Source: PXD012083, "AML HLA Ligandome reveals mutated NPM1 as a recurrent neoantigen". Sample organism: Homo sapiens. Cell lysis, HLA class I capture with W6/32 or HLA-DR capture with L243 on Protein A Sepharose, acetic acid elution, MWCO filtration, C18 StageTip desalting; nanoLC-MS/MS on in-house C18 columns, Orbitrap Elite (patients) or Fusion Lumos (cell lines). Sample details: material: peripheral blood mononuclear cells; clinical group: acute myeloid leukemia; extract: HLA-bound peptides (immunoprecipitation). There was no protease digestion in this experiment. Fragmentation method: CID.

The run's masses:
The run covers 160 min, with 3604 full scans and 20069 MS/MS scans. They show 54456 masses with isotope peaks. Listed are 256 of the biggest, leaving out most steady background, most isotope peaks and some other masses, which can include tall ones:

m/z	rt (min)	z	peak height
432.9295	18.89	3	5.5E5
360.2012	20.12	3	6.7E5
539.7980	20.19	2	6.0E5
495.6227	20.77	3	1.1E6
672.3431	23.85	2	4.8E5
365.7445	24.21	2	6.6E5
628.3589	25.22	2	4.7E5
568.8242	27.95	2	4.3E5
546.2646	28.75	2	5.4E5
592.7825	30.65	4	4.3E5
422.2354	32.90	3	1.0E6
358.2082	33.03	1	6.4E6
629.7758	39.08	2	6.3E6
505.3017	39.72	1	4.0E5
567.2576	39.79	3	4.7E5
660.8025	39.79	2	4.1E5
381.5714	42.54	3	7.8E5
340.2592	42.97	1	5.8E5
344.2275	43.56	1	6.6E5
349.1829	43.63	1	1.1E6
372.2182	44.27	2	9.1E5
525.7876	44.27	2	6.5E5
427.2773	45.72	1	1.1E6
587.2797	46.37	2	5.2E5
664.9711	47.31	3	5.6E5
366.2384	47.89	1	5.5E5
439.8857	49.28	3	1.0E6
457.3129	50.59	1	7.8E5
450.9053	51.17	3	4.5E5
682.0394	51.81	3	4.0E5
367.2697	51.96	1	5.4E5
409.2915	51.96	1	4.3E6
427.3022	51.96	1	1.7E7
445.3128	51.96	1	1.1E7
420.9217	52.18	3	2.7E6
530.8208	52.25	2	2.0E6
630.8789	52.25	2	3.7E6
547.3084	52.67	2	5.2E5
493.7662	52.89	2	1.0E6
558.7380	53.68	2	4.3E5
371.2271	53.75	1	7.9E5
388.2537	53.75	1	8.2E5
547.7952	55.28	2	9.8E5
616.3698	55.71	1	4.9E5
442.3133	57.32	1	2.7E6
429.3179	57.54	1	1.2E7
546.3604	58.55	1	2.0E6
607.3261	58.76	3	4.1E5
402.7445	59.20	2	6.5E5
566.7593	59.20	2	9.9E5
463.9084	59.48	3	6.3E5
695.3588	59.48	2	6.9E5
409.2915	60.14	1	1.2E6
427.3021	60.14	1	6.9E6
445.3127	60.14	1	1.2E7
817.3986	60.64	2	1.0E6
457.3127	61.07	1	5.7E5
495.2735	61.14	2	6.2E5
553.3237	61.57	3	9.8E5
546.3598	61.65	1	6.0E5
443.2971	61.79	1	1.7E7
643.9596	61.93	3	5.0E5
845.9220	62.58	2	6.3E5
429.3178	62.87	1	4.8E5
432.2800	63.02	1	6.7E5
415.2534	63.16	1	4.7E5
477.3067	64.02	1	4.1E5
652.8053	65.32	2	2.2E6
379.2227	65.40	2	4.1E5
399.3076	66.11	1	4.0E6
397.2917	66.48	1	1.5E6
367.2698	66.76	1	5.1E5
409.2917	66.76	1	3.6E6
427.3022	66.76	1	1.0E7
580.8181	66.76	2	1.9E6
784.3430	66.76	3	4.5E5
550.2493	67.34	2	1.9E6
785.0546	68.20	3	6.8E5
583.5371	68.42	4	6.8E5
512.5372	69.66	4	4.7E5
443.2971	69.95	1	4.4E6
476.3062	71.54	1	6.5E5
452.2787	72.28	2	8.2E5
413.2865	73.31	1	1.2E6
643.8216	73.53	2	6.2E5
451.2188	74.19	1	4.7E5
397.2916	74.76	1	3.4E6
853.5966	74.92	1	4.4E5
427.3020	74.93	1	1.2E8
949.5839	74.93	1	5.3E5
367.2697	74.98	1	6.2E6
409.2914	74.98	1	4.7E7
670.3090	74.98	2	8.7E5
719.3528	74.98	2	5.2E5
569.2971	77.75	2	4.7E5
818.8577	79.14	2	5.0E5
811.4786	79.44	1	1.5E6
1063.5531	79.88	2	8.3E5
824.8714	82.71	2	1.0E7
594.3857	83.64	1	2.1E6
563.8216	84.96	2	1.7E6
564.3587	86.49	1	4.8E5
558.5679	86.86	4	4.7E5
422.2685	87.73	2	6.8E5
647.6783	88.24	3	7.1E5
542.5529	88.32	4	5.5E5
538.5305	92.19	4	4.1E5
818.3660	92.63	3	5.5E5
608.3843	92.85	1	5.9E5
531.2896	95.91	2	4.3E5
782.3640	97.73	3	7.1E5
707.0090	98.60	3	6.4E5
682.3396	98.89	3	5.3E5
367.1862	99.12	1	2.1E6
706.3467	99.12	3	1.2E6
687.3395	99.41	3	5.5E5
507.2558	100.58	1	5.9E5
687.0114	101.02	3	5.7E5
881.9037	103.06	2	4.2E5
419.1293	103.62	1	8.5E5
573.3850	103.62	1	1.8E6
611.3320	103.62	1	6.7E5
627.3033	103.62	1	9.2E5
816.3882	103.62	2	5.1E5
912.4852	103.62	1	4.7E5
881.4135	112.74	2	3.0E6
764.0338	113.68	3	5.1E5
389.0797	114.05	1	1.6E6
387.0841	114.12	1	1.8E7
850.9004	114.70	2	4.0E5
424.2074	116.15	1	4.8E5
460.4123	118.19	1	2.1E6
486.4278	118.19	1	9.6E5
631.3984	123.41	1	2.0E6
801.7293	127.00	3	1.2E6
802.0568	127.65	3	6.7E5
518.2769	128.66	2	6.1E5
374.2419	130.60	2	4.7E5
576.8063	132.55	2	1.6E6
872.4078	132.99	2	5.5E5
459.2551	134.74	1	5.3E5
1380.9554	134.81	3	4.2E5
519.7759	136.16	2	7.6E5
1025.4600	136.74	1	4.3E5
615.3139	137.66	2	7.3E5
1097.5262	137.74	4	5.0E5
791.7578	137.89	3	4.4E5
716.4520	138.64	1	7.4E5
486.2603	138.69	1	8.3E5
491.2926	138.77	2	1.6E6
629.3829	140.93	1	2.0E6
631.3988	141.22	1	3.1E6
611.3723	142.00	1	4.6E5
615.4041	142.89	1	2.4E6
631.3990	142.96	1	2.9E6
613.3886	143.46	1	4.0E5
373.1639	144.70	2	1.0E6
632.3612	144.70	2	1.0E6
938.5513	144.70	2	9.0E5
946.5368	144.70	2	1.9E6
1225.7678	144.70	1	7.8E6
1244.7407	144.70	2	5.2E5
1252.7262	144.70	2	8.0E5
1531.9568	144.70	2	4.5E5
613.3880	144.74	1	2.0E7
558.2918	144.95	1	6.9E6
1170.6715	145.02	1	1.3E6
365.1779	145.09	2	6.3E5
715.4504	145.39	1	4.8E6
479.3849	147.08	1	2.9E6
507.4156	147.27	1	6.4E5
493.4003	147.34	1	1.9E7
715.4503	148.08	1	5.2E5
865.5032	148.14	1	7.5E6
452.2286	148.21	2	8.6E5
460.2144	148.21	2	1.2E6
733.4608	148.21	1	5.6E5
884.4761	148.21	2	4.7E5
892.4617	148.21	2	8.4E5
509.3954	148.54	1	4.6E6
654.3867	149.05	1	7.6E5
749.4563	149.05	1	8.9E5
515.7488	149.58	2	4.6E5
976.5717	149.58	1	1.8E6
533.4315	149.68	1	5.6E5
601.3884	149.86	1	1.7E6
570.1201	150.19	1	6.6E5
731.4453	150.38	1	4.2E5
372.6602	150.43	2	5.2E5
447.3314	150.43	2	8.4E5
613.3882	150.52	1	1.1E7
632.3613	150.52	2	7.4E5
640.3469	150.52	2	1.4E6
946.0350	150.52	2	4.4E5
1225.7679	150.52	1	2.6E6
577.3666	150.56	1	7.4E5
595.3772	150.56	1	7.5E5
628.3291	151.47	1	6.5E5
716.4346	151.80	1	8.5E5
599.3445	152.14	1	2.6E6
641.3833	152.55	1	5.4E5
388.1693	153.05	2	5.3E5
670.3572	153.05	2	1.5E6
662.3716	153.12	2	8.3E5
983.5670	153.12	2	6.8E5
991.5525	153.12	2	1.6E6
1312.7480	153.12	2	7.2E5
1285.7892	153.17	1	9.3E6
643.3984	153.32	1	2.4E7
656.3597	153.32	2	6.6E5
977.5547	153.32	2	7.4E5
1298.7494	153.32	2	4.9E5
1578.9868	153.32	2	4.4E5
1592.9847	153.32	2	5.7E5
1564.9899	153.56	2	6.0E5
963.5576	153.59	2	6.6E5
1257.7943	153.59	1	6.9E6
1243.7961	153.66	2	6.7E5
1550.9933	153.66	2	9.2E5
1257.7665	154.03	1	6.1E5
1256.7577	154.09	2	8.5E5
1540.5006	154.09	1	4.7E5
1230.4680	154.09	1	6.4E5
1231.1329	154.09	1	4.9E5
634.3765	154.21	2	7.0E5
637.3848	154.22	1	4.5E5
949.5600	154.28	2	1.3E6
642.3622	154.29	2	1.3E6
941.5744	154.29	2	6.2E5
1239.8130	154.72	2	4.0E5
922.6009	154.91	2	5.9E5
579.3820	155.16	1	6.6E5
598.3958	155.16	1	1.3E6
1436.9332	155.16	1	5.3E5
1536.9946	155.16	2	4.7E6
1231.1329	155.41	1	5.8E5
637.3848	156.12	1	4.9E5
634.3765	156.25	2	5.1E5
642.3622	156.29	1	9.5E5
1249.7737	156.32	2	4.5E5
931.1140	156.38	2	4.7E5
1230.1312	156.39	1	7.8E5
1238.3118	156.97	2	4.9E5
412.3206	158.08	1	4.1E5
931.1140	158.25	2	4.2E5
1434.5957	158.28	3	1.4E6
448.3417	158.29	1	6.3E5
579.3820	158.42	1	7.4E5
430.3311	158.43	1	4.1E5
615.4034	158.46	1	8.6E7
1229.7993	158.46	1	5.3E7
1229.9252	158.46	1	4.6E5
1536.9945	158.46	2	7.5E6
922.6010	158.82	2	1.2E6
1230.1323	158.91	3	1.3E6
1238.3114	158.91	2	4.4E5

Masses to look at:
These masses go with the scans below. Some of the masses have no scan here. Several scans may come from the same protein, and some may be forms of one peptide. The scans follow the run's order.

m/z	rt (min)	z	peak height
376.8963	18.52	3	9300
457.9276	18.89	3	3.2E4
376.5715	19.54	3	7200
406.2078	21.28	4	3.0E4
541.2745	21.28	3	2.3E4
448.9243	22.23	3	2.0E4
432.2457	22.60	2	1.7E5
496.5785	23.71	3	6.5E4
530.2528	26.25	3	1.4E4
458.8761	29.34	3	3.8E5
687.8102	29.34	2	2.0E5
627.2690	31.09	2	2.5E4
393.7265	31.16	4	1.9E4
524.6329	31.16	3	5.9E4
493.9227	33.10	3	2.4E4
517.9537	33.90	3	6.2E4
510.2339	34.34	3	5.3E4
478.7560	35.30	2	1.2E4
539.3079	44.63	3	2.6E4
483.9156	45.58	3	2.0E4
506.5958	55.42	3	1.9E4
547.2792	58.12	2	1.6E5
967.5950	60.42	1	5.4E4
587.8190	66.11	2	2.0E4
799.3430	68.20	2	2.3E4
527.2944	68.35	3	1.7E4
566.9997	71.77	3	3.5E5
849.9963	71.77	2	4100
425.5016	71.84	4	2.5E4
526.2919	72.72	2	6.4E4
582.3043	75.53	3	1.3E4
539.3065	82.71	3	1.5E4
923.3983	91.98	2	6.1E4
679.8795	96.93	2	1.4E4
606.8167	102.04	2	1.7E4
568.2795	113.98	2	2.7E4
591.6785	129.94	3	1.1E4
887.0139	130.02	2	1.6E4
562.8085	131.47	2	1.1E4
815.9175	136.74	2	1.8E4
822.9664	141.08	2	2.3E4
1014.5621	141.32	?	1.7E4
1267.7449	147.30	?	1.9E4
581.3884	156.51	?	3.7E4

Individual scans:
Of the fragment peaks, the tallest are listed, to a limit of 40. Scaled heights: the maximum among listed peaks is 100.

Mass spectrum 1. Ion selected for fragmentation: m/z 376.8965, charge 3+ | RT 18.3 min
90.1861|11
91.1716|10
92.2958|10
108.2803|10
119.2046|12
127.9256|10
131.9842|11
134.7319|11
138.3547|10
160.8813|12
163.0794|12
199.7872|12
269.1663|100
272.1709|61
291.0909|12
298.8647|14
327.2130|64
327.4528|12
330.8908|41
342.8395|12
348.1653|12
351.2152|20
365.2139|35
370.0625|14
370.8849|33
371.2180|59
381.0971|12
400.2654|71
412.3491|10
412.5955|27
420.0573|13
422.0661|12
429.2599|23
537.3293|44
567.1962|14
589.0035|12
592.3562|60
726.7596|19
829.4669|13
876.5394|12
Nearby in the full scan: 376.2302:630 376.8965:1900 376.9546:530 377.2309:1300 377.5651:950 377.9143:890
Assignments: 272.1709: y2, 400.2654: y3, 537.3293: y4, 269.1663: y4++, 327.2130: b3, 592.3562: b6, 365.2139: b7++, 429.2599: b8++, 371.2180: p-NH3+++
Candidate sequences:
- RLGPPAHKPR (confidence 0.90)
Protein: Lymphocyte antigen 6 complex locus protein G6f (LY6G6F, Q5SQ64)

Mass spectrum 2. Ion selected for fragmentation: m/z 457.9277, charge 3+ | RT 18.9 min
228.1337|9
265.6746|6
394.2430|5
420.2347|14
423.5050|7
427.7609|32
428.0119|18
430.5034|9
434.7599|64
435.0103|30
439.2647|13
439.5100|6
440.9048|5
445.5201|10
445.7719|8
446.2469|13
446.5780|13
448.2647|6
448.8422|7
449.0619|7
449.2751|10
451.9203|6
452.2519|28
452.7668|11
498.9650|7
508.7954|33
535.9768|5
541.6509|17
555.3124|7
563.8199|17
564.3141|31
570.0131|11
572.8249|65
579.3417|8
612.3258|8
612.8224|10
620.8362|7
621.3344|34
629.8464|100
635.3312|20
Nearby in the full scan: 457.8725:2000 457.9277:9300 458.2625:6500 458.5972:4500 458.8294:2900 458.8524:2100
Assignments: 265.6746: y4++, 394.2430: y6++, 508.7954: y8++, 572.8249: y9++, 629.8464: y10++, 420.2347: y10+++, 228.1337: b2, 563.8199: y9-H2O++, 564.3141: y9-NH3++, 620.8362: y10-H2O++, 621.3344: y10-NH3++, 451.9203: p-H2O+++, 452.2519: p-NH3+++
Candidate sequences:
- INQTQKENLRK (confidence 0.99)
Protein: Large ribosomal subunit protein uL29 (RPL35, P42766)

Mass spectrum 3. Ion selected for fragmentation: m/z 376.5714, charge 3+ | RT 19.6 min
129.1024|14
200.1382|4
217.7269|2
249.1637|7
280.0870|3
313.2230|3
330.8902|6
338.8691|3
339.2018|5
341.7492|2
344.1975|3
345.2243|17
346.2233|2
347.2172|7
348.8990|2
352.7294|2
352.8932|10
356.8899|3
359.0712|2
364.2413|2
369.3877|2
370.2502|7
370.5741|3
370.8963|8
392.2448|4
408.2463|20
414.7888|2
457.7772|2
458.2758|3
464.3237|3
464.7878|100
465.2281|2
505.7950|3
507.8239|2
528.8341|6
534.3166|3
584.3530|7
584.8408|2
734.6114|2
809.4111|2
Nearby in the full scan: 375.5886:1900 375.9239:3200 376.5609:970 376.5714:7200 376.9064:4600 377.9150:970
Assignments: 345.2243: y3, 344.1975: y6++, 408.2463: y7++, 464.7878: y8++, 528.8341: y9++, 352.8932: y9+++, 200.1382: b2, 313.2230: b3, 392.2448: b7++, 370.8963: p-NH3+++
Candidate sequences:
- AKIKARDLRG (confidence 0.95)
Protein: Large ribosomal subunit protein uL29 (RPL35, P42766)

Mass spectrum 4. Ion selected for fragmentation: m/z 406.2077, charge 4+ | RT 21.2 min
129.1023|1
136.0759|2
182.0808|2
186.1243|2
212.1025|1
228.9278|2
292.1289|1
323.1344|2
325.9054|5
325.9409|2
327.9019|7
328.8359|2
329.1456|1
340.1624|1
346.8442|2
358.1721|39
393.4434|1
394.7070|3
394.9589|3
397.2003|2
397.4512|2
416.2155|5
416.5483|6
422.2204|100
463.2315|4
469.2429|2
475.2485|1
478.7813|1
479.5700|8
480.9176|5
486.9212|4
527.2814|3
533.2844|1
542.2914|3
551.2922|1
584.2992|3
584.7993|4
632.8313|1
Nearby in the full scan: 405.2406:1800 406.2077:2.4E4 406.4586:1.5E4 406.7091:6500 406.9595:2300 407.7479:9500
Assignments: 182.0808: y1, 463.2315: y8++, 527.2814: y9++, 584.2992: y10++, 632.8313: y11++, 422.2204: y11+++, 479.5700: y13+++, 186.1243: b2, 358.1721: b4, 480.9176: b14+++, 340.1624: b4-H2O, 212.1025: internal PN, 136.0759: immonium Y, 584.7993: y10++ 13C
Candidate sequences:
- GKGDPNKPRGKMSSY (confidence 0.90)
Protein: High mobility group protein B2 (HMGB2, P26583)

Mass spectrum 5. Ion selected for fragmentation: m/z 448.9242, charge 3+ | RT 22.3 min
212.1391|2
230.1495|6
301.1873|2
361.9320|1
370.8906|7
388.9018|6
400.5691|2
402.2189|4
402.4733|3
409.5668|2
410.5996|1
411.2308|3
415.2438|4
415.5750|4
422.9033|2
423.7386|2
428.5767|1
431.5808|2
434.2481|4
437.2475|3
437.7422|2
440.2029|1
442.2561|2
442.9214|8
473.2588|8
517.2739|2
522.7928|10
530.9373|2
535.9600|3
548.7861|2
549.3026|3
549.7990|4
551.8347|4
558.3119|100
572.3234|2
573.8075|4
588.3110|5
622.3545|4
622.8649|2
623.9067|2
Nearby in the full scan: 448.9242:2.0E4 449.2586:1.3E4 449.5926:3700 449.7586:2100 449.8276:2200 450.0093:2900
Assignments: 588.3110: y5, 402.2189: y7++, 437.7422: y8++, 473.2588: y9++, 522.7928: y10++, 558.3119: y11++, 622.3545: y12++, 415.2438: y12+++, 230.1495: b2, 301.1873: b3, 549.3026: y11-H2O++, 549.7990: y11-NH3++, 212.1391: b2-H2O, 442.9214: p-H2O+++, 415.5750: y12+++ 13C
Candidate sequences:
- TKAVAASKERNGL (confidence 0.99)
Protein: Histone H1.5 (H1-5, P16401)

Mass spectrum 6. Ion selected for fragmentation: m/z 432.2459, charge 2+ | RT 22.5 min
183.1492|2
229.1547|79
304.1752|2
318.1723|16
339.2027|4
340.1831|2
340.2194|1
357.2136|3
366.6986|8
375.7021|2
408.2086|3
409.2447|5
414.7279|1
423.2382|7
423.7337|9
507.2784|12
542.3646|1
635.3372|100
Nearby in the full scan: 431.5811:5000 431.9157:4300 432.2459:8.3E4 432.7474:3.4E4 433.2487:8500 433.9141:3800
Assignments: 229.1547: y2, 357.2136: y3, 408.2086: b4, 507.2784: b5, 635.3372: b6, 318.1723: b6++, 366.6986: b7++, 339.2027: y3-H2O, 340.1831: y3-NH3, 423.2382: p-H2O++, 423.7337: p-NH3++
Candidate sequences:
- GRGHVQPI (confidence 0.98)
Protein: Putative ribosomal protein eS26-like (RPS26P11, Q5JNZ5) (or a close relative)

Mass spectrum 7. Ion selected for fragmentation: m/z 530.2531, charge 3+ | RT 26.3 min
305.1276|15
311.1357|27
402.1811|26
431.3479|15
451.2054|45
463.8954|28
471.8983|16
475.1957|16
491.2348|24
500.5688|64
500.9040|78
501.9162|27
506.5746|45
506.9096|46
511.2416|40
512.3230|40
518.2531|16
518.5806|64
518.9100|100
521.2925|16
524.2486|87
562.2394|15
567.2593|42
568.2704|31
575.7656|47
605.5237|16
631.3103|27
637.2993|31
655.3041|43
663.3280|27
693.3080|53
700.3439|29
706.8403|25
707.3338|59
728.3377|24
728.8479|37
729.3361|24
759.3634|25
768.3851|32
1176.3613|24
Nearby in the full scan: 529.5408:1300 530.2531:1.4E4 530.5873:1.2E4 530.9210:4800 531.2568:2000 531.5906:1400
Assignments: 451.2054: y4, 693.3080: y6, 511.2416: y9++, 575.7656: y10++, 311.1357: b3, 568.2704: b5, 655.3041: b6, 768.3851: b7, 706.8403: b12++, 562.2394: y5-NH3, 402.1811: y7-H2O++, 567.2593: y10-NH3++, 637.2993: b6-H2O, 524.2486: p-H2O+++
Candidate sequences:
- (-17.03)-QAQKESLQNQHHSA (confidence 0.99)
Protein: Amyloid beta A4 precursor protein-binding family B member 1-interacting protein (APBB1IP, Q7Z5R6)

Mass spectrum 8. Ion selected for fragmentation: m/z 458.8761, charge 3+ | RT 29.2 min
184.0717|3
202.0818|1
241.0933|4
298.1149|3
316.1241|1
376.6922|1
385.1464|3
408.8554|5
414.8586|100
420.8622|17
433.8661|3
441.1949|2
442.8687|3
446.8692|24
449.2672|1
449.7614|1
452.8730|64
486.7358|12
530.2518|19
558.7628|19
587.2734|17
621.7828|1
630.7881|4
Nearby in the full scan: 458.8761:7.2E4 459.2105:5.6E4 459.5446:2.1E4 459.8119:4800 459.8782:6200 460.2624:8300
Assignments: 486.7358: y9++, 530.2518: y10++, 558.7628: y11++, 587.2734: y12++, 630.7881: y13++, 420.8622: y13+++, 202.0818: b3, 316.1241: b5, 621.7828: y13-H2O++, 184.0717: b3-H2O, 241.0933: b4-H2O, 298.1149: b5-H2O, 385.1464: b6-H2O, 452.8730: p-H2O+++
Candidate sequences:
- GGSGGSGGYGGRSRY (confidence 0.90)
Protein: Heterogeneous nuclear ribonucleoproteins A2/B1 (HNRNPA2B1, P22626)

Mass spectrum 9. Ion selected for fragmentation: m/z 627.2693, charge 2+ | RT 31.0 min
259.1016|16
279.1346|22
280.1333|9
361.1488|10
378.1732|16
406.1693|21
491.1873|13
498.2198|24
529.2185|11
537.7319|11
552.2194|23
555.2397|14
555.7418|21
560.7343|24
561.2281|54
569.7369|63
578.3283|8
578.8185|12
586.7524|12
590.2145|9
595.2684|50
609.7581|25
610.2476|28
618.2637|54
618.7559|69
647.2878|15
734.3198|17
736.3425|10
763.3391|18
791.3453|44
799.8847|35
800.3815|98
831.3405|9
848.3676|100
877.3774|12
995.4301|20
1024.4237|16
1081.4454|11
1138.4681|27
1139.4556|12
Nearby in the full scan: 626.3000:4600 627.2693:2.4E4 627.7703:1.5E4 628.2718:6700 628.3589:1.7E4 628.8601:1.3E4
Assignments: 491.1873: y5, 647.2878: y6, 734.3198: y7, 791.3453: y8, 848.3676: y9, 995.4301: y10, 498.2198: y10++, 555.2397: y11++, 259.1016: b3, 406.1693: b4, 763.3391: b8, 877.3774: b9, 1024.4237: b10, 1081.4454: b11, 1138.4681: b12, 569.7369: b12++, 831.3405: y9-NH3, 590.2145: b7-NH3, 560.7343: b12-H2O++, 561.2281: b12-NH3++, 378.1732: a4, 595.2684: p-CH4SO++, 618.2637: p-H2O++, 618.7559: p-NH3++
Candidate sequences:
- SGNFGGSRNM(+15.99)GGP (confidence 0.99)
Protein: Heterogeneous nuclear ribonucleoproteins A2/B1 (HNRNPA2B1, P22626)

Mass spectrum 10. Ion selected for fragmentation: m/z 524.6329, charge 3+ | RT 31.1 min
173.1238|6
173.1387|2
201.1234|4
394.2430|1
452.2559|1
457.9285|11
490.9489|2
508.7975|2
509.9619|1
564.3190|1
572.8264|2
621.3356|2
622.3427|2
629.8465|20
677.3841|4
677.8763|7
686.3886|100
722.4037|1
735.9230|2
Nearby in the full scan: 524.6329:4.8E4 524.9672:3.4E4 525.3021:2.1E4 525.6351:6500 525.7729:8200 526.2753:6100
Against scan 2, the neutral mass is about 200.12 Da heavier. Recurring here: that scan's y6++, y8++, y9++ and y10++.
Assignments: 394.2430: y6++, 508.7975: y8++, 572.8264: y9++, 629.8465: y10++, 686.3886: y11++, 457.9285: y11+++, 735.9230: y12++, 490.9489: y12+++, 201.1234: b2, 621.3356: y10-NH3++, 677.3841: y11-H2O++, 677.8763: y11-NH3++
Candidate sequences:
- TVINQTQKENLRK (confidence 0.99)
Protein: Large ribosomal subunit protein uL29 (RPL35, P42766)

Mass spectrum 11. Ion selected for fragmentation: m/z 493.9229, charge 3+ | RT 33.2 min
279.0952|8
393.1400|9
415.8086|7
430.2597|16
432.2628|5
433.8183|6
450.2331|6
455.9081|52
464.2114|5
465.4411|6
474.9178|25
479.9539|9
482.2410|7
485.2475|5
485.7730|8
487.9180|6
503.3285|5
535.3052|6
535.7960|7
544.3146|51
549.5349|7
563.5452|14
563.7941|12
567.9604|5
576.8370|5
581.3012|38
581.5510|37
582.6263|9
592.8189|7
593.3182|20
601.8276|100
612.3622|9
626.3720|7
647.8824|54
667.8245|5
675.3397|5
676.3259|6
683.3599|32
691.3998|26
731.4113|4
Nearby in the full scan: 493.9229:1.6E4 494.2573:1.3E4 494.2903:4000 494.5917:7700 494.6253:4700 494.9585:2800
Assignments: 503.3285: y4, 731.4113: y6, 430.2597: y7++, 544.3146: y9++, 601.8276: y10++, 683.3599: y11++, 455.9081: y11+++, 474.9178: y12+++, 393.1400: b4, 485.7730: y8-H2O++, 535.3052: y9-H2O++, 535.7960: y9-NH3++, 592.8189: y10-H2O++, 593.3182: y10-NH3++, 487.9180: p-H2O+++, 279.0952: internal YD
Candidate sequences:
- GGYDVEKNNSRIK (confidence 0.99)
Protein: Histone H1.5 (H1-5, P16401)

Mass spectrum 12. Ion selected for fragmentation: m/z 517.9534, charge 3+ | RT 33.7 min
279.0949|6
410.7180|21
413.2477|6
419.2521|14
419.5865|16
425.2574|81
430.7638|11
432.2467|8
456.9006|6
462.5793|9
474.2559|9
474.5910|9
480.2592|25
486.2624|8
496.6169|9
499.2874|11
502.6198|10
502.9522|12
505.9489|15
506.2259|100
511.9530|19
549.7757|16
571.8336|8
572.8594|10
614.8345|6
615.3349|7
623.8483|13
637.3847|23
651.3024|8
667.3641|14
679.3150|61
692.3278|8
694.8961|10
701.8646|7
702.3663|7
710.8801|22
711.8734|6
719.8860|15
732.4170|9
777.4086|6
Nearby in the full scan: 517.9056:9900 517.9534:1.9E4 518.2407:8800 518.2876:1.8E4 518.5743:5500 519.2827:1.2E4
Assignments: 419.2521: y4, 732.4170: y7, 430.7638: y8++, 572.8594: y10++, 637.3847: y11++, 425.2574: y11+++, 694.8961: y12++, 279.0949: b2, 692.3278: b5, 410.7180: b6++, 623.8483: b10++, 667.3641: b11++, 710.8801: b12++, 614.8345: b10-H2O++, 615.3349: b10-NH3++, 701.8646: b12-H2O++, 702.3663: b12-NH3++, 511.9530: p-H2O+++
Candidate sequences:
- YDERKKNAKISSL (confidence 0.99)
Protein: Small ribosomal subunit protein eS8 (RPS8, P62241)

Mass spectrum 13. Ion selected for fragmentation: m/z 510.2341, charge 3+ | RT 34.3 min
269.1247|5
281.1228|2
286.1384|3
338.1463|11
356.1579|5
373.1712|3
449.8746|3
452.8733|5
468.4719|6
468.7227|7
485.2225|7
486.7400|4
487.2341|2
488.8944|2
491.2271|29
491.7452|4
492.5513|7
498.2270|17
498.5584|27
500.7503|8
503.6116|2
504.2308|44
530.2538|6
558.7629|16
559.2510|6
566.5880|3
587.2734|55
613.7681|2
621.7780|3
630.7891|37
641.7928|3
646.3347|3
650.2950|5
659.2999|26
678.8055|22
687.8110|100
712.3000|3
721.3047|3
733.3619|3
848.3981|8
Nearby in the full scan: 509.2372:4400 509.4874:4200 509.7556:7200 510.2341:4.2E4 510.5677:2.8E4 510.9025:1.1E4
Relative to scan 8, this peptide measures about 154.07 Da heavier. Recurring here: that scan's y9++, y10++, y11++, y12++ and y13++. Moved by the same mass: scan 8's b3 to 356.1579 (b5 here).
Assignments: 486.7400: y9++, 530.2538: y10++, 558.7629: y11++, 587.2734: y12++, 630.7891: y13++, 659.2999: y14++, 687.8110: y15++, 491.2271: y16+++, 269.1247: b4, 356.1579: b5, 621.7780: y13-H2O++, 650.2950: y14-H2O++, 678.8055: y15-H2O++, 338.1463: b5-H2O, 504.2308: p-H2O+++
Candidate sequences:
- GPGGSGGSGGYGGRSRY (confidence 0.90)
Protein: Heterogeneous nuclear ribonucleoproteins A2/B1 (HNRNPA2B1, P22626)

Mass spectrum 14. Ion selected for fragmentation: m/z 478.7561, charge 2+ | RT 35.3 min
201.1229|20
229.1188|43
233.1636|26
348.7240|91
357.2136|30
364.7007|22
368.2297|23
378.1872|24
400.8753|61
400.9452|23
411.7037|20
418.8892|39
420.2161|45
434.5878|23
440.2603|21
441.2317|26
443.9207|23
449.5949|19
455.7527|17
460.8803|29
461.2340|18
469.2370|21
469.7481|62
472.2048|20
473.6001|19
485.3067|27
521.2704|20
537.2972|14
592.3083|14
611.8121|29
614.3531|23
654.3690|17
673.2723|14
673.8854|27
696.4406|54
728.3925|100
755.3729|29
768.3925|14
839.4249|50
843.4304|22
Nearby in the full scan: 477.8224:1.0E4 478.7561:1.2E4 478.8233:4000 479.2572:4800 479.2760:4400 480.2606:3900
Assignments: 357.2136: y4, 485.3067: y5, 614.3531: y6, 728.3925: y7, 364.7007: y7++, 843.4304: y8, 229.1188: b2, 472.2048: b4, 768.3925: b7, 839.4249: b8, 420.2161: b8++, 411.7037: b8-NH3++, 201.1229: a2, 469.7481: p-H2O++, 368.2297: internal KPAA
Candidate sequences:
- LDNEKPAAV (confidence 0.99)
Protein: Calcyclin-binding protein (CACYBP, Q9HB71)

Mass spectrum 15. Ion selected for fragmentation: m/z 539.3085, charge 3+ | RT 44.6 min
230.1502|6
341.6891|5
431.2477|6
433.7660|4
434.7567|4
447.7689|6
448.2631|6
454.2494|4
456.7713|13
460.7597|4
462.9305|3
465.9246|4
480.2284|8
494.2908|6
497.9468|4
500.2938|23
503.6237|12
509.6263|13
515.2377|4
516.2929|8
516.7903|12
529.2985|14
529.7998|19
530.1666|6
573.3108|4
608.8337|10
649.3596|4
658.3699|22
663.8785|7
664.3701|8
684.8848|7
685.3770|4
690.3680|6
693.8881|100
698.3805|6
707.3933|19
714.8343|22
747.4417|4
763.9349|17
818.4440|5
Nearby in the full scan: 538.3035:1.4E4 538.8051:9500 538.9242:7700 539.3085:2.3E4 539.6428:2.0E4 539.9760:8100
Compared with scan 5, the neutral mass is about 271.15 Da heavier. The peaks in common include scan 5's b2. Shifted by that mass, divided by the ion's charge: scan 5's y8++ to 573.3108 (y11++ here), y9++ to 608.8337 (y12++ here), y10++ to 658.3699 (y13++ here), y11++ to 693.8881 (y14++ here).
Assignments: 573.3108: y11++, 608.8337: y12++, 658.3699: y13++, 693.8881: y14++, 462.9305: y14+++, 230.1502: b2, 663.8785: b13++, 707.3933: b14++, 763.9349: b15++, 649.3596: y13-H2O++, 684.8848: y14-H2O++, 685.3770: y14-NH3++
Candidate sequences:
- TKAVAASKERNGLSLA (confidence 0.99)
Protein: Histone H1.5 (H1-5, P16401)

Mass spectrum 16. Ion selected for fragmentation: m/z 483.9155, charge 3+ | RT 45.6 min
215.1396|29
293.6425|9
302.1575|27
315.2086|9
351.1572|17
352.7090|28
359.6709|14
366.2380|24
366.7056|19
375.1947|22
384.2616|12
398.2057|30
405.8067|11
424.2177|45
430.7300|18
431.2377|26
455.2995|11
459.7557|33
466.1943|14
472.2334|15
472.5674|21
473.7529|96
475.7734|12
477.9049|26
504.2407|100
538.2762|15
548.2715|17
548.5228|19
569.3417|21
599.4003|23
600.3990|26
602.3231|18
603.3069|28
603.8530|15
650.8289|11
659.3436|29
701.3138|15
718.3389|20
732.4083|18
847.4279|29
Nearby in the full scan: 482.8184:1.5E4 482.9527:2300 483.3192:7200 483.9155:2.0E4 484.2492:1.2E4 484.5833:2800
Assignments: 375.1947: y3, 504.2407: y4, 603.3069: y5, 302.1575: y5++, 718.3389: y6, 359.6709: y6++, 384.2616: b4, 455.2995: b5, 569.3417: b7, 732.4083: b8, 366.7056: b8++, 847.4279: b9, 424.2177: b9++, 473.7529: b10++, 538.2762: b11++, 602.3231: b12++, 659.3436: b13++, 293.6425: y5-NH3++, 701.3138: y6-NH3, 351.1572: y6-NH3++, 650.8289: b13-NH3++, 477.9049: p-H2O+++
Candidate sequences:
- KALAAGGYDVEKNN (confidence 0.99)
Protein: Histone H1.5 (H1-5, P16401)

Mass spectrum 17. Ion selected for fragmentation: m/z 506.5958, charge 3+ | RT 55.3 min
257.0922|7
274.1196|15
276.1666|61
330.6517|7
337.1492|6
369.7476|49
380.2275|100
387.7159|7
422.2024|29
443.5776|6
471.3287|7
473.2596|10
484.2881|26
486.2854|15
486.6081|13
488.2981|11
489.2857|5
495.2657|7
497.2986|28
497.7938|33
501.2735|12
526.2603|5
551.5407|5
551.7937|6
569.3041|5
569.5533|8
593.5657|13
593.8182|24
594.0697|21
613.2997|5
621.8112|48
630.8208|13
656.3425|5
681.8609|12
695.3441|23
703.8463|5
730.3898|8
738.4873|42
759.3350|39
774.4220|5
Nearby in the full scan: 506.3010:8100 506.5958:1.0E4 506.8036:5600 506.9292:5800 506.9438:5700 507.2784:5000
Assignments: 276.1666: y2, 380.2275: y6++, 630.8208: y11++, 695.3441: y12++, 759.3350: b7, 621.8112: b11++, 613.2997: b11-NH3++, 484.2881: internal DVRI
Candidate sequences:
- KEMGTPDVRIDTR (confidence 0.90)
Protein: Large ribosomal subunit protein eL31 (RPL31, P62899)

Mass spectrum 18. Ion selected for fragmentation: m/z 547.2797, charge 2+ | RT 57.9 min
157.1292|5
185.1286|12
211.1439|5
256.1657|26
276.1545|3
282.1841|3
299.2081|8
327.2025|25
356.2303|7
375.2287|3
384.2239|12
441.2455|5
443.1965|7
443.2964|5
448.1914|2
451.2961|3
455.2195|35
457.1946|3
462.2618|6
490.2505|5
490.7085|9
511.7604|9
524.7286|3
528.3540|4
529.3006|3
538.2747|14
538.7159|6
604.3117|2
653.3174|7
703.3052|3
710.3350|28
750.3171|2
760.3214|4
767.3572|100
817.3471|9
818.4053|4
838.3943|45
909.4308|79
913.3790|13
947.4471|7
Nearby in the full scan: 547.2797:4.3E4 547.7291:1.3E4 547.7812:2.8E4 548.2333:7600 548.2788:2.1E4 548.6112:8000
Assignments: 276.1545: y2, 490.2505: y4, 653.3174: y5, 710.3350: y6, 767.3572: y7, 838.3943: y8, 909.4308: y9, 455.2195: y9++, 511.7604: y10++, 185.1286: b2, 256.1657: b3, 327.2025: b4, 384.2239: b5, 441.2455: b6, 604.3117: b7, 818.4053: b9, 947.4471: b10, 299.2081: a4, 356.2303: a5, 538.2747: p-H2O++
Candidate sequences:
- ALAAGGYDVEK (confidence 0.99)
Protein: Histone H1.5 (H1-5, P16401)

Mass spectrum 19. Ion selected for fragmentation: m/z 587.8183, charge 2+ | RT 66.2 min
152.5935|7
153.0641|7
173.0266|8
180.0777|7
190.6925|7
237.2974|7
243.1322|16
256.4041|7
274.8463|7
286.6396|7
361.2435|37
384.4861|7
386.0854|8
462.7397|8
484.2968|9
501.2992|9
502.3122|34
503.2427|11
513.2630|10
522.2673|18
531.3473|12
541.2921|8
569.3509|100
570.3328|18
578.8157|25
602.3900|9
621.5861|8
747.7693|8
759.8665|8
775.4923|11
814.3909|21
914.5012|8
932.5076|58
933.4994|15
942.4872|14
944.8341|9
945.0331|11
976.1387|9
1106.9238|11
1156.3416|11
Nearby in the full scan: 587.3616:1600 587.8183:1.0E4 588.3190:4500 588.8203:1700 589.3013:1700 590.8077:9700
Assignments: 361.2435: y3, 531.3473: y5, 602.3900: y6, 932.5076: y9, 243.1322: b2, 814.3909: b8, 942.4872: b9, 522.2673: b10++, 914.5012: y9-H2O, 462.7397: b9-H2O++, 513.2630: b10-H2O++, 578.8157: p-H2O++
Candidate sequences:
- IESQDAGIKTI (confidence 0.99)
Protein: Synaptosomal-associated protein 23 (SNAP23, O00161)

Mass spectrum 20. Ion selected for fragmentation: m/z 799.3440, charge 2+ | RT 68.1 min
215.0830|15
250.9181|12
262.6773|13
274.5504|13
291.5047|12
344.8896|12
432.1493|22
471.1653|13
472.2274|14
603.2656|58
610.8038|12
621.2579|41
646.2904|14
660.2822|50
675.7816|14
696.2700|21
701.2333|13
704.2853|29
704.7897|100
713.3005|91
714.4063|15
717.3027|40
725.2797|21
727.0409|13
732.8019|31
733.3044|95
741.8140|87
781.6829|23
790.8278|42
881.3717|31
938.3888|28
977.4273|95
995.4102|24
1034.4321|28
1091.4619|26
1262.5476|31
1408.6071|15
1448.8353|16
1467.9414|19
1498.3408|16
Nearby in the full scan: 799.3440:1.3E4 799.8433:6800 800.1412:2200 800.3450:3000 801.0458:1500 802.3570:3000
Assignments: 621.2579: y7, 881.3717: y9, 938.3888: y10, 995.4102: y11, 472.2274: b5, 603.2656: b6, 660.2822: b7, 717.3027: b8, 977.4273: b10, 1034.4321: b11, 1091.4619: b12, 1262.5476: b14, 713.3005: b15++, 741.8140: b16++, 704.2853: b15-H2O++, 704.7897: b15-NH3++, 732.8019: b16-H2O++, 733.3044: b16-NH3++, 790.8278: p-NH3++
Candidate sequences:
- GGSRNMGGPYGGGNYGP (confidence 0.99)
Protein: Heterogeneous nuclear ribonucleoproteins A2/B1 (HNRNPA2B1, P22626)

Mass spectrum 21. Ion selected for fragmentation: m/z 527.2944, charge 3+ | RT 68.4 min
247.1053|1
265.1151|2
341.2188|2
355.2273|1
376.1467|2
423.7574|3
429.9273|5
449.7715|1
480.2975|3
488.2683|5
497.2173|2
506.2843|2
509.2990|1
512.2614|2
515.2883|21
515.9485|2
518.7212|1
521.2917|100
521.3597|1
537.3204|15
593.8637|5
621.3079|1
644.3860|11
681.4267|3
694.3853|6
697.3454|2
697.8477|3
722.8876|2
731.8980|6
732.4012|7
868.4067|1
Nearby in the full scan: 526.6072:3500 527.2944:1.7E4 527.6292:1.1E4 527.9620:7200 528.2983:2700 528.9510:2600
Assignments: 355.2273: y6++, 423.7574: y7++, 480.2975: y8++, 537.3204: y9++, 593.8637: y10++, 644.3860: y11++, 429.9273: y11+++, 731.8980: b12++, 376.1467: b3-H2O, 694.3853: b11-H2O++, 722.8876: b12-H2O++, 265.1151: a2, 521.2917: p-H2O+++, 341.2188: internal INI, 732.4012: b12++ 13C
Candidate sequences:
- EYTINIHKRIHGV (confidence 0.99)
Protein: Large ribosomal subunit protein eL31 (RPL31, P62899)

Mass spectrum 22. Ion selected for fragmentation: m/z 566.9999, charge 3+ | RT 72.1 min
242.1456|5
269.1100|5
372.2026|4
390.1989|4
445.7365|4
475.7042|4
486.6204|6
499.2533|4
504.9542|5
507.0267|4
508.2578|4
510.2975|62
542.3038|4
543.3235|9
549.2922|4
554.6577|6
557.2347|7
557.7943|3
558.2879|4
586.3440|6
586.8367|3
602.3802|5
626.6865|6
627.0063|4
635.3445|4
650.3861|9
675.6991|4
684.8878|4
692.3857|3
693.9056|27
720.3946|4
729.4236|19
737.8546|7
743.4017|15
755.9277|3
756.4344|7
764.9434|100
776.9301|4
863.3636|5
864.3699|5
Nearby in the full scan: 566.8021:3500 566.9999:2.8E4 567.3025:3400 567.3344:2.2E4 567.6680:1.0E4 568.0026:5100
Assignments: 602.3802: y6, 586.3440: y11++, 650.3861: y12++, 693.9056: y13++, 729.4236: y14++, 486.6204: y14+++, 764.9434: y15++, 242.1456: b3, 684.8878: b14++, 720.3946: b15++, 776.9301: b16++, 755.9277: y15-H2O++, 756.4344: y15-NH3++, 510.2975: b6-H2O
Candidate sequences:
- AVAASKERNGLSLAALK (confidence 0.99)
Protein: Histone H1.5 (H1-5, P16401)

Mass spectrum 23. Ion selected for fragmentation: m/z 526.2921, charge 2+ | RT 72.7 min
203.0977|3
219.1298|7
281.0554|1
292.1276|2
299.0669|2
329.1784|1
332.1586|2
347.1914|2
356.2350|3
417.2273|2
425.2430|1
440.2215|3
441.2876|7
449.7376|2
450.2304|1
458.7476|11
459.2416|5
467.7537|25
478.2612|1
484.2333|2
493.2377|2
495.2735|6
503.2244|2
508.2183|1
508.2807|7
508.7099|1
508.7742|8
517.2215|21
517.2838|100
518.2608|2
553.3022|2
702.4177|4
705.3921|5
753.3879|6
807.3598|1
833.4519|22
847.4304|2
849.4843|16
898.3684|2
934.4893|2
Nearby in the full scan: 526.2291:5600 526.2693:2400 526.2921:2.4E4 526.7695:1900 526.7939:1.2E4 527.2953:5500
Assignments: 219.1298: y2, 347.1914: y3, 702.4177: y6, 849.4843: y7, 425.2430: y7++, 478.2612: b4, 705.3921: b6, 833.4519: b7, 417.2273: b7++, 934.4893: b8, 467.7537: b8++, 329.1784: y3-H2O, 332.1586: b3-H2O, 458.7476: b8-H2O++, 459.2416: b8-NH3++, 517.2838: p-H2O++
Candidate sequences:
- TTFKNLQTV (confidence 0.99)
Protein: Large ribosomal subunit protein eL31 (RPL31, P62899)

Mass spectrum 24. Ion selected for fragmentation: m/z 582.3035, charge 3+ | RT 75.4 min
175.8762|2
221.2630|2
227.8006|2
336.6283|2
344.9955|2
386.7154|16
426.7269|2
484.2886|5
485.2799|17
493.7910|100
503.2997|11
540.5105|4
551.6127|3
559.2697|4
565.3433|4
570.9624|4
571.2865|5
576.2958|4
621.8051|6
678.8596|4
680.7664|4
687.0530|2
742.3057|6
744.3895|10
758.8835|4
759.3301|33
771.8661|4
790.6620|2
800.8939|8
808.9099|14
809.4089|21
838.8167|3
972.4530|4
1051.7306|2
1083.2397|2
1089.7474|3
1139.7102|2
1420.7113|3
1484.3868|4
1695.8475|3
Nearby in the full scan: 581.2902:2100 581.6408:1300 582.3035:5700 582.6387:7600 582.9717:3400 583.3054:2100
Against scan 17, the neutral mass is about 227.12 Da heavier. Recurring here: that scan's b7 and b11++. Moved by the same mass, divided by the ion's charge: scan 17's y2 to 503.2997 (y4 here), y6++ to 493.7910 (y8++ here), y11++ to 744.3895 (y13++ here), y12++ to 808.9099 (y14++ here).
Assignments: 503.2997: y4, 493.7910: y8++, 678.8596: y12++, 744.3895: y13++, 808.9099: y14++, 759.3301: b7, 621.8051: b11++, 485.2799: y4-H2O, 742.3057: b7-NH3, 576.2958: p-H2O+++, 484.2886: internal DVRI, 809.4089: y14++ 13C
Candidate sequences:
- KEMGTPDVRIDTRLN (confidence 0.90)
Protein: Large ribosomal subunit protein eL31 (RPL31, P62899)

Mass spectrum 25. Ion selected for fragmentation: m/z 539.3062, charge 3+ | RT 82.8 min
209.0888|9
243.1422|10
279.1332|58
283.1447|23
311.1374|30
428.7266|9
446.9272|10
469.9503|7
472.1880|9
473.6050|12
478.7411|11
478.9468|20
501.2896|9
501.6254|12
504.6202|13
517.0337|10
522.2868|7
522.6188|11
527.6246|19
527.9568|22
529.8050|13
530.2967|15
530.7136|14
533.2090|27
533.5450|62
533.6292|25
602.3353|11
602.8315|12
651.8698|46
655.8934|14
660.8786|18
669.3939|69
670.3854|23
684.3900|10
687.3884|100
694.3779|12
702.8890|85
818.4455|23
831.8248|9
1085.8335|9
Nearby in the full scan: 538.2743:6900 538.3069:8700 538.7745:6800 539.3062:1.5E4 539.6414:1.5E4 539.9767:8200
Assignments: 279.1332: y2, 818.4455: y7, 602.3353: y10++, 651.8698: y11++, 687.3884: y12++, 501.2896: y13+++, 243.1422: b2, 669.3939: b12++, 660.8786: b12-NH3++, 533.6292: p-NH3+++, 501.6254: y13+++ 13C, 602.8315: y10++ 13C
Candidate sequences:
- NKAVWAKGIRNVPY (confidence 0.90)
Protein: Large ribosomal subunit protein eL31 (RPL31, P62899)

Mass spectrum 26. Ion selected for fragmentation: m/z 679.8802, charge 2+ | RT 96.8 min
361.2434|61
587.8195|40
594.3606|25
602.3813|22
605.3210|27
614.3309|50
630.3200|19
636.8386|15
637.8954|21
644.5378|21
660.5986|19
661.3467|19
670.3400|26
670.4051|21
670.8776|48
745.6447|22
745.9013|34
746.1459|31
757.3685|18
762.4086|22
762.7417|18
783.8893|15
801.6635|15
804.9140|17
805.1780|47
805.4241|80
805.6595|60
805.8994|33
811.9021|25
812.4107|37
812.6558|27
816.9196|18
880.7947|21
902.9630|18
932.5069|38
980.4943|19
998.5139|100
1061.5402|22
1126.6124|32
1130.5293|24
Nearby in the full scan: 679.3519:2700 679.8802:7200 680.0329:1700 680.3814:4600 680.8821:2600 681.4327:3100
Against scan 19, the neutral mass is about 184.12 Da heavier. Shared peaks include scan 19's y3, y6 and y9. Moved by the same mass, divided by the ion's charge: that scan's b8 to 998.5139 (b10 here), b9 to 1126.6124 (b11 here), b10++ to 614.3309 (b12++ here).
Assignments: 361.2434: y3, 602.3813: y6, 932.5069: y9, 1061.5402: y10, 587.8195: y11++, 757.3685: b7, 998.5139: b10, 1126.6124: b11, 614.3309: b12++, 980.4943: b10-H2O, 605.3210: b12-H2O++, 670.8776: p-H2O++
Candidate sequences:
- LAIESQDAGIKTI (confidence 0.99)
Protein: Synaptosomal-associated protein 23 (SNAP23, O00161)

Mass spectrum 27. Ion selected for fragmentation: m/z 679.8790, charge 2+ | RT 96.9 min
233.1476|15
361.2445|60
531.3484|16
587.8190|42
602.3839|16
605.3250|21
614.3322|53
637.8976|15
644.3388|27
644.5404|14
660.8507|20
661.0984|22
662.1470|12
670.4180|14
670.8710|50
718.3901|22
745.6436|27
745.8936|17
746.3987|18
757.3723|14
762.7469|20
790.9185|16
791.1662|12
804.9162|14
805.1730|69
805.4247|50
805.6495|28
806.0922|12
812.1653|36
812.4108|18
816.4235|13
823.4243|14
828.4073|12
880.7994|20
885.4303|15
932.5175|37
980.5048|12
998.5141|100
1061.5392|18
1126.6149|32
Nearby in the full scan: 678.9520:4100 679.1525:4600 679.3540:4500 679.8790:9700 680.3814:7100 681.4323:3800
Same precursor as scan 26 and at about the same time. The peaks in common include scan 26's b7, b10, b11, b12++, y3, y6, y10 and y11++.
Assignments: 233.1476: y2, 361.2445: y3, 531.3484: y5, 602.3839: y6, 1061.5392: y10, 587.8190: y11++, 757.3723: b7, 828.4073: b8, 885.4303: b9, 998.5141: b10, 1126.6149: b11, 614.3322: b12++, 980.5048: b10-H2O, 605.3250: b12-H2O++, 670.8710: p-H2O++
Candidate sequences:
- LAIESQDAGIKTI (confidence 0.99)
Protein: Synaptosomal-associated protein 23 (SNAP23, O00161)

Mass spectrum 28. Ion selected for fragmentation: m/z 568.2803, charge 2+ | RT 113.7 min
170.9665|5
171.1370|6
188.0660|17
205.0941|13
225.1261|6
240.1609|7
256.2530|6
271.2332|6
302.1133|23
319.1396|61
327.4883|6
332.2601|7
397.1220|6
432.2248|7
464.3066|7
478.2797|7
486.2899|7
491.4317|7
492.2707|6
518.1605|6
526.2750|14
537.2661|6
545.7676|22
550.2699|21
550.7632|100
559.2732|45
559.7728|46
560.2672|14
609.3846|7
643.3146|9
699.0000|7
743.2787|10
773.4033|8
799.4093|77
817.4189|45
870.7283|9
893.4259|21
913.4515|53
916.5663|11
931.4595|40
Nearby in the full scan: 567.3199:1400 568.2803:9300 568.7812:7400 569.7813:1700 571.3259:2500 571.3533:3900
Assignments: 817.4189: y7, 931.4595: y8, 205.0941: b2, 319.1396: b3, 432.2248: b4, 799.4093: y7-H2O, 913.4515: y8-H2O, 302.1133: b3-NH3, 559.2732: p-H2O++, 559.7728: p-NH3++
Candidate sequences:
- FGNLGNTHYL (confidence 0.45)
- KNVSGM(+15.99)AINW (confidence 0.20)
- FGNLVTNANW (confidence 0.15)
The fragments do not clearly separate these candidates.

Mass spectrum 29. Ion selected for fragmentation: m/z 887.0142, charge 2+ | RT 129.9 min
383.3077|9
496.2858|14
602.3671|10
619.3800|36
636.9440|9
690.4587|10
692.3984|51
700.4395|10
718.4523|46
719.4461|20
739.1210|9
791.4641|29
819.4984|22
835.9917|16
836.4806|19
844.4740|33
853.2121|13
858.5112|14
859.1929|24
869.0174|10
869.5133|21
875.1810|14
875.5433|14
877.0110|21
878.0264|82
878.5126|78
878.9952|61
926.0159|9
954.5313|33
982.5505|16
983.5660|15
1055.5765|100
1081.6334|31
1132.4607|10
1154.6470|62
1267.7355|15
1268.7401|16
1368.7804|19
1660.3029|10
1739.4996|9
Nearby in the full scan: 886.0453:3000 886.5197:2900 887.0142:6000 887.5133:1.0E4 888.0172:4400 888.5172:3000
Assignments: 692.3984: y6, 791.4641: y7, 954.5313: y8, 1055.5765: y9, 1154.6470: y10, 1267.7355: y11, 1368.7804: y12, 619.3800: b5, 718.4523: b6, 819.4984: b7, 982.5505: b8, 1081.6334: b9, 700.4395: b6-H2O, 690.4587: a6, 878.5126: p-NH3++, 1268.7401: y11 13C
Candidate sequences:
- KLYTLVTYVPVTTFK (confidence 0.99)
Protein: Large ribosomal subunit protein eL31 (RPL31, P62899)

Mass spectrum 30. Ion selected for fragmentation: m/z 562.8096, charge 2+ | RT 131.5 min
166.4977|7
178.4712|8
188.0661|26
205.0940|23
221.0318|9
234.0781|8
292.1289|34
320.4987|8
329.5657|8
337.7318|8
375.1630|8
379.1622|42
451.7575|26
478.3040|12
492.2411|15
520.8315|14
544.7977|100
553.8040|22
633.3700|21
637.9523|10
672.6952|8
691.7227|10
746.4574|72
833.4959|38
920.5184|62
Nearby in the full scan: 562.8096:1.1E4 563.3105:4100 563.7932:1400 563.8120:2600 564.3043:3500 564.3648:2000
Assignments: 205.0940: y1, 292.1289: y2, 379.1622: y3, 492.2411: y4, 633.3700: b5, 746.4574: b6, 833.4959: b7, 920.5184: b8, 451.7575: b8-H2O++, 553.8040: p-H2O++
Candidate sequences:
- RVYTLLSSW (confidence 0.98)
Protein: Polyunsaturated fatty acid lipoxygenase ALOX12 (ALOX12, P18054)

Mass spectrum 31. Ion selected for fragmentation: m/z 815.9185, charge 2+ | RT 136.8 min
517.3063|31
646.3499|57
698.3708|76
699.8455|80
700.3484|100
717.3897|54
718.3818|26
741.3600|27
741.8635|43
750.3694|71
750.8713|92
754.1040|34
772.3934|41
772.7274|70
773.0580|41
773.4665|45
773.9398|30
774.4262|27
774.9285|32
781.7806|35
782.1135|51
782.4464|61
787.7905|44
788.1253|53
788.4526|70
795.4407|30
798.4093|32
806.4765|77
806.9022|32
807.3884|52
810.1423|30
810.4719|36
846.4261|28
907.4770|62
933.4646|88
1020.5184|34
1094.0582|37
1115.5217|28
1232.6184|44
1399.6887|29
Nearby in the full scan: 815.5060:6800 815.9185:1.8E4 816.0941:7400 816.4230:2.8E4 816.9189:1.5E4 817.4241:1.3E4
Assignments: 517.3063: y4, 646.3499: y5, 717.3897: y6, 846.4261: y7, 933.4646: y8, 1232.6184: y11, 698.3708: b7, 699.8455: b13++, 750.3694: b14++, 741.3600: b14-H2O++, 741.8635: b14-NH3++, 806.9022: p-H2O++, 700.3484: b13++ 13C, 750.8713: b14++ 13C
Candidate sequences:
- ADLVADISEAEQRTI (confidence 0.99)
Protein: Amyloid beta A4 precursor protein-binding family B member 1-interacting protein (APBB1IP, Q7Z5R6)

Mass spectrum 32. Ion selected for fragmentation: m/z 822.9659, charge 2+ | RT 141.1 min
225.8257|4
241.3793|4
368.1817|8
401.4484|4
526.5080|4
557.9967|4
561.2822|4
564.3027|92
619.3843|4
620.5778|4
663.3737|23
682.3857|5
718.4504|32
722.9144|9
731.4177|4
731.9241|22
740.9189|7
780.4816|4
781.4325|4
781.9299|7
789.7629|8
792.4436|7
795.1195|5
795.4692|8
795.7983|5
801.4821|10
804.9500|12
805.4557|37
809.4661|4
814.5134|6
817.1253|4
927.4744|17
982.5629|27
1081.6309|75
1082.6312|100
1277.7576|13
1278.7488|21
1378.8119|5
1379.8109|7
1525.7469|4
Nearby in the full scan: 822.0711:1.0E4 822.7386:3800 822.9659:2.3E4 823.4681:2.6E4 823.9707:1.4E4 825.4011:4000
Compared with scan 29, the neutral mass is about 128.10 Da lighter. The peaks in common include that scan's b5, b6, b8 and b9. Moved by the same mass: scan 29's y6 to 564.3027 (y5 here), y7 to 663.3737 (y6 here), y9 to 927.4744 (y8 here).
Assignments: 368.1817: y3, 564.3027: y5, 663.3737: y6, 927.4744: y8, 619.3843: b5, 718.4504: b6, 982.5629: b8, 1081.6309: b9, 1277.7576: b11, 1378.8119: b12, 801.4821: b7-H2O, 731.4177: b13-H2O++, 731.9241: b13-NH3++, 1082.6312: b9 13C, 1379.8109: b12 13C
Candidate sequences:
- KLYTLVTYVPVTTF (confidence 0.90)
Protein: Large ribosomal subunit protein eL31 (RPL31, P62899)

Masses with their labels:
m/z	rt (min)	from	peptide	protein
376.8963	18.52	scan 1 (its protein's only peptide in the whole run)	RLGPPAHKPR	LY6G6F (rests on one peptide)
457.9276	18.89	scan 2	INQTQKENLRK	RPL35
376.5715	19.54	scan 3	AKIKARDLRG	RPL35
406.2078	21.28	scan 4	GKGDPNKPRGKMSSY	HMGB2
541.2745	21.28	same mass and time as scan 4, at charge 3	GKGDPNKPRGKMSSY	HMGB2
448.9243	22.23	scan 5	TKAVAASKERNGL	H1-5
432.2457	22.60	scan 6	GRGHVQPI	RPS26P11 (or a close relative)
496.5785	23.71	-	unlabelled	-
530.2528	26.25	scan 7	(-17.03)-QAQKESLQNQHHSA	APBB1IP
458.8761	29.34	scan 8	GGSGGSGGYGGRSRY	HNRNPA2B1
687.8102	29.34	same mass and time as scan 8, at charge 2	GGSGGSGGYGGRSRY	HNRNPA2B1
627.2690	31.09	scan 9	SGNFGGSRNM(+15.99)GGP	HNRNPA2B1
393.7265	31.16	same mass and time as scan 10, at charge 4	TVINQTQKENLRK	RPL35
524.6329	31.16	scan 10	TVINQTQKENLRK	RPL35
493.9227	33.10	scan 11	GGYDVEKNNSRIK	H1-5
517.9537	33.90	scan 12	YDERKKNAKISSL	RPS8
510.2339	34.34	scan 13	GPGGSGGSGGYGGRSRY	HNRNPA2B1
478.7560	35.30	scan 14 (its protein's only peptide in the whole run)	LDNEKPAAV	CACYBP (rests on one peptide)
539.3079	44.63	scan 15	TKAVAASKERNGLSLA	H1-5
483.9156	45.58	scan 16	KALAAGGYDVEKNN	H1-5
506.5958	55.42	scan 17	KEMGTPDVRIDTR	RPL31
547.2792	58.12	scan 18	ALAAGGYDVEK	H1-5
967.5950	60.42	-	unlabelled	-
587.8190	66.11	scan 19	IESQDAGIKTI	SNAP23
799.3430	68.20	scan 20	GGSRNMGGPYGGGNYGP	HNRNPA2B1
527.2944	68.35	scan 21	EYTINIHKRIHGV	RPL31
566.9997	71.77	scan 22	AVAASKERNGLSLAALK	H1-5
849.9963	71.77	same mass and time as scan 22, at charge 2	AVAASKERNGLSLAALK	H1-5
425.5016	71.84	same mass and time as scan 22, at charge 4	AVAASKERNGLSLAALK	H1-5
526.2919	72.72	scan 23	TTFKNLQTV	RPL31
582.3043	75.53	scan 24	KEMGTPDVRIDTRLN	RPL31
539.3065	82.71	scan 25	NKAVWAKGIRNVPY	RPL31
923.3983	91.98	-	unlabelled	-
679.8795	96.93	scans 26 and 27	LAIESQDAGIKTI	SNAP23
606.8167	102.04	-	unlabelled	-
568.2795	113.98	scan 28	FGNLGNTHYL (only a guess)	-
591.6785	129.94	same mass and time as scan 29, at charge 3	KLYTLVTYVPVTTFK	RPL31
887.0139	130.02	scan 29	KLYTLVTYVPVTTFK	RPL31
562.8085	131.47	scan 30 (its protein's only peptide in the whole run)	RVYTLLSSW	ALOX12 (rests on one peptide)
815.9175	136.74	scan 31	ADLVADISEAEQRTI	APBB1IP
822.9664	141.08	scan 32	KLYTLVTYVPVTTF	RPL31
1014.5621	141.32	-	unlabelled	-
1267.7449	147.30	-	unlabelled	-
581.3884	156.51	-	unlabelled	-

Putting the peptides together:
- Scans 2, 3 and 10: 3 peptides of Large ribosomal subunit protein uL29 (RPL35, P42766). These scans cover residues 2-11 and 59-71 of its 123 residues.
- Scans 5, 11, 15, 16, 18 and 22: 6 peptides of Histone H1.5 (H1-5, P16401). These scans cover residues 48-84 of its 226 residues.
- Scans 7 and 31: 2 peptides of Amyloid beta A4 precursor protein-binding family B member 1-interacting protein (APBB1IP, Q7Z5R6). These scans cover residues 69-97 of its 666 residues.
- Scans 8, 9, 13 and 20: 4 peptides of Heterogeneous nuclear ribonucleoproteins A2/B1 (HNRNPA2B1, P22626). These scans cover residues 318-353 of its 353 residues.
- Scans 17, 21, 23, 24, 25, 29 and 32: 7 peptides of Large ribosomal subunit protein eL31 (RPL31, P62899). These scans cover residues 24-36, 55-82 and 101-120 of its 125 residues.
- Scans 19, 26 and 27: 2 peptides of Synaptosomal-associated protein 23 (SNAP23, O00161). These scans cover residues 30-42 of its 211 residues.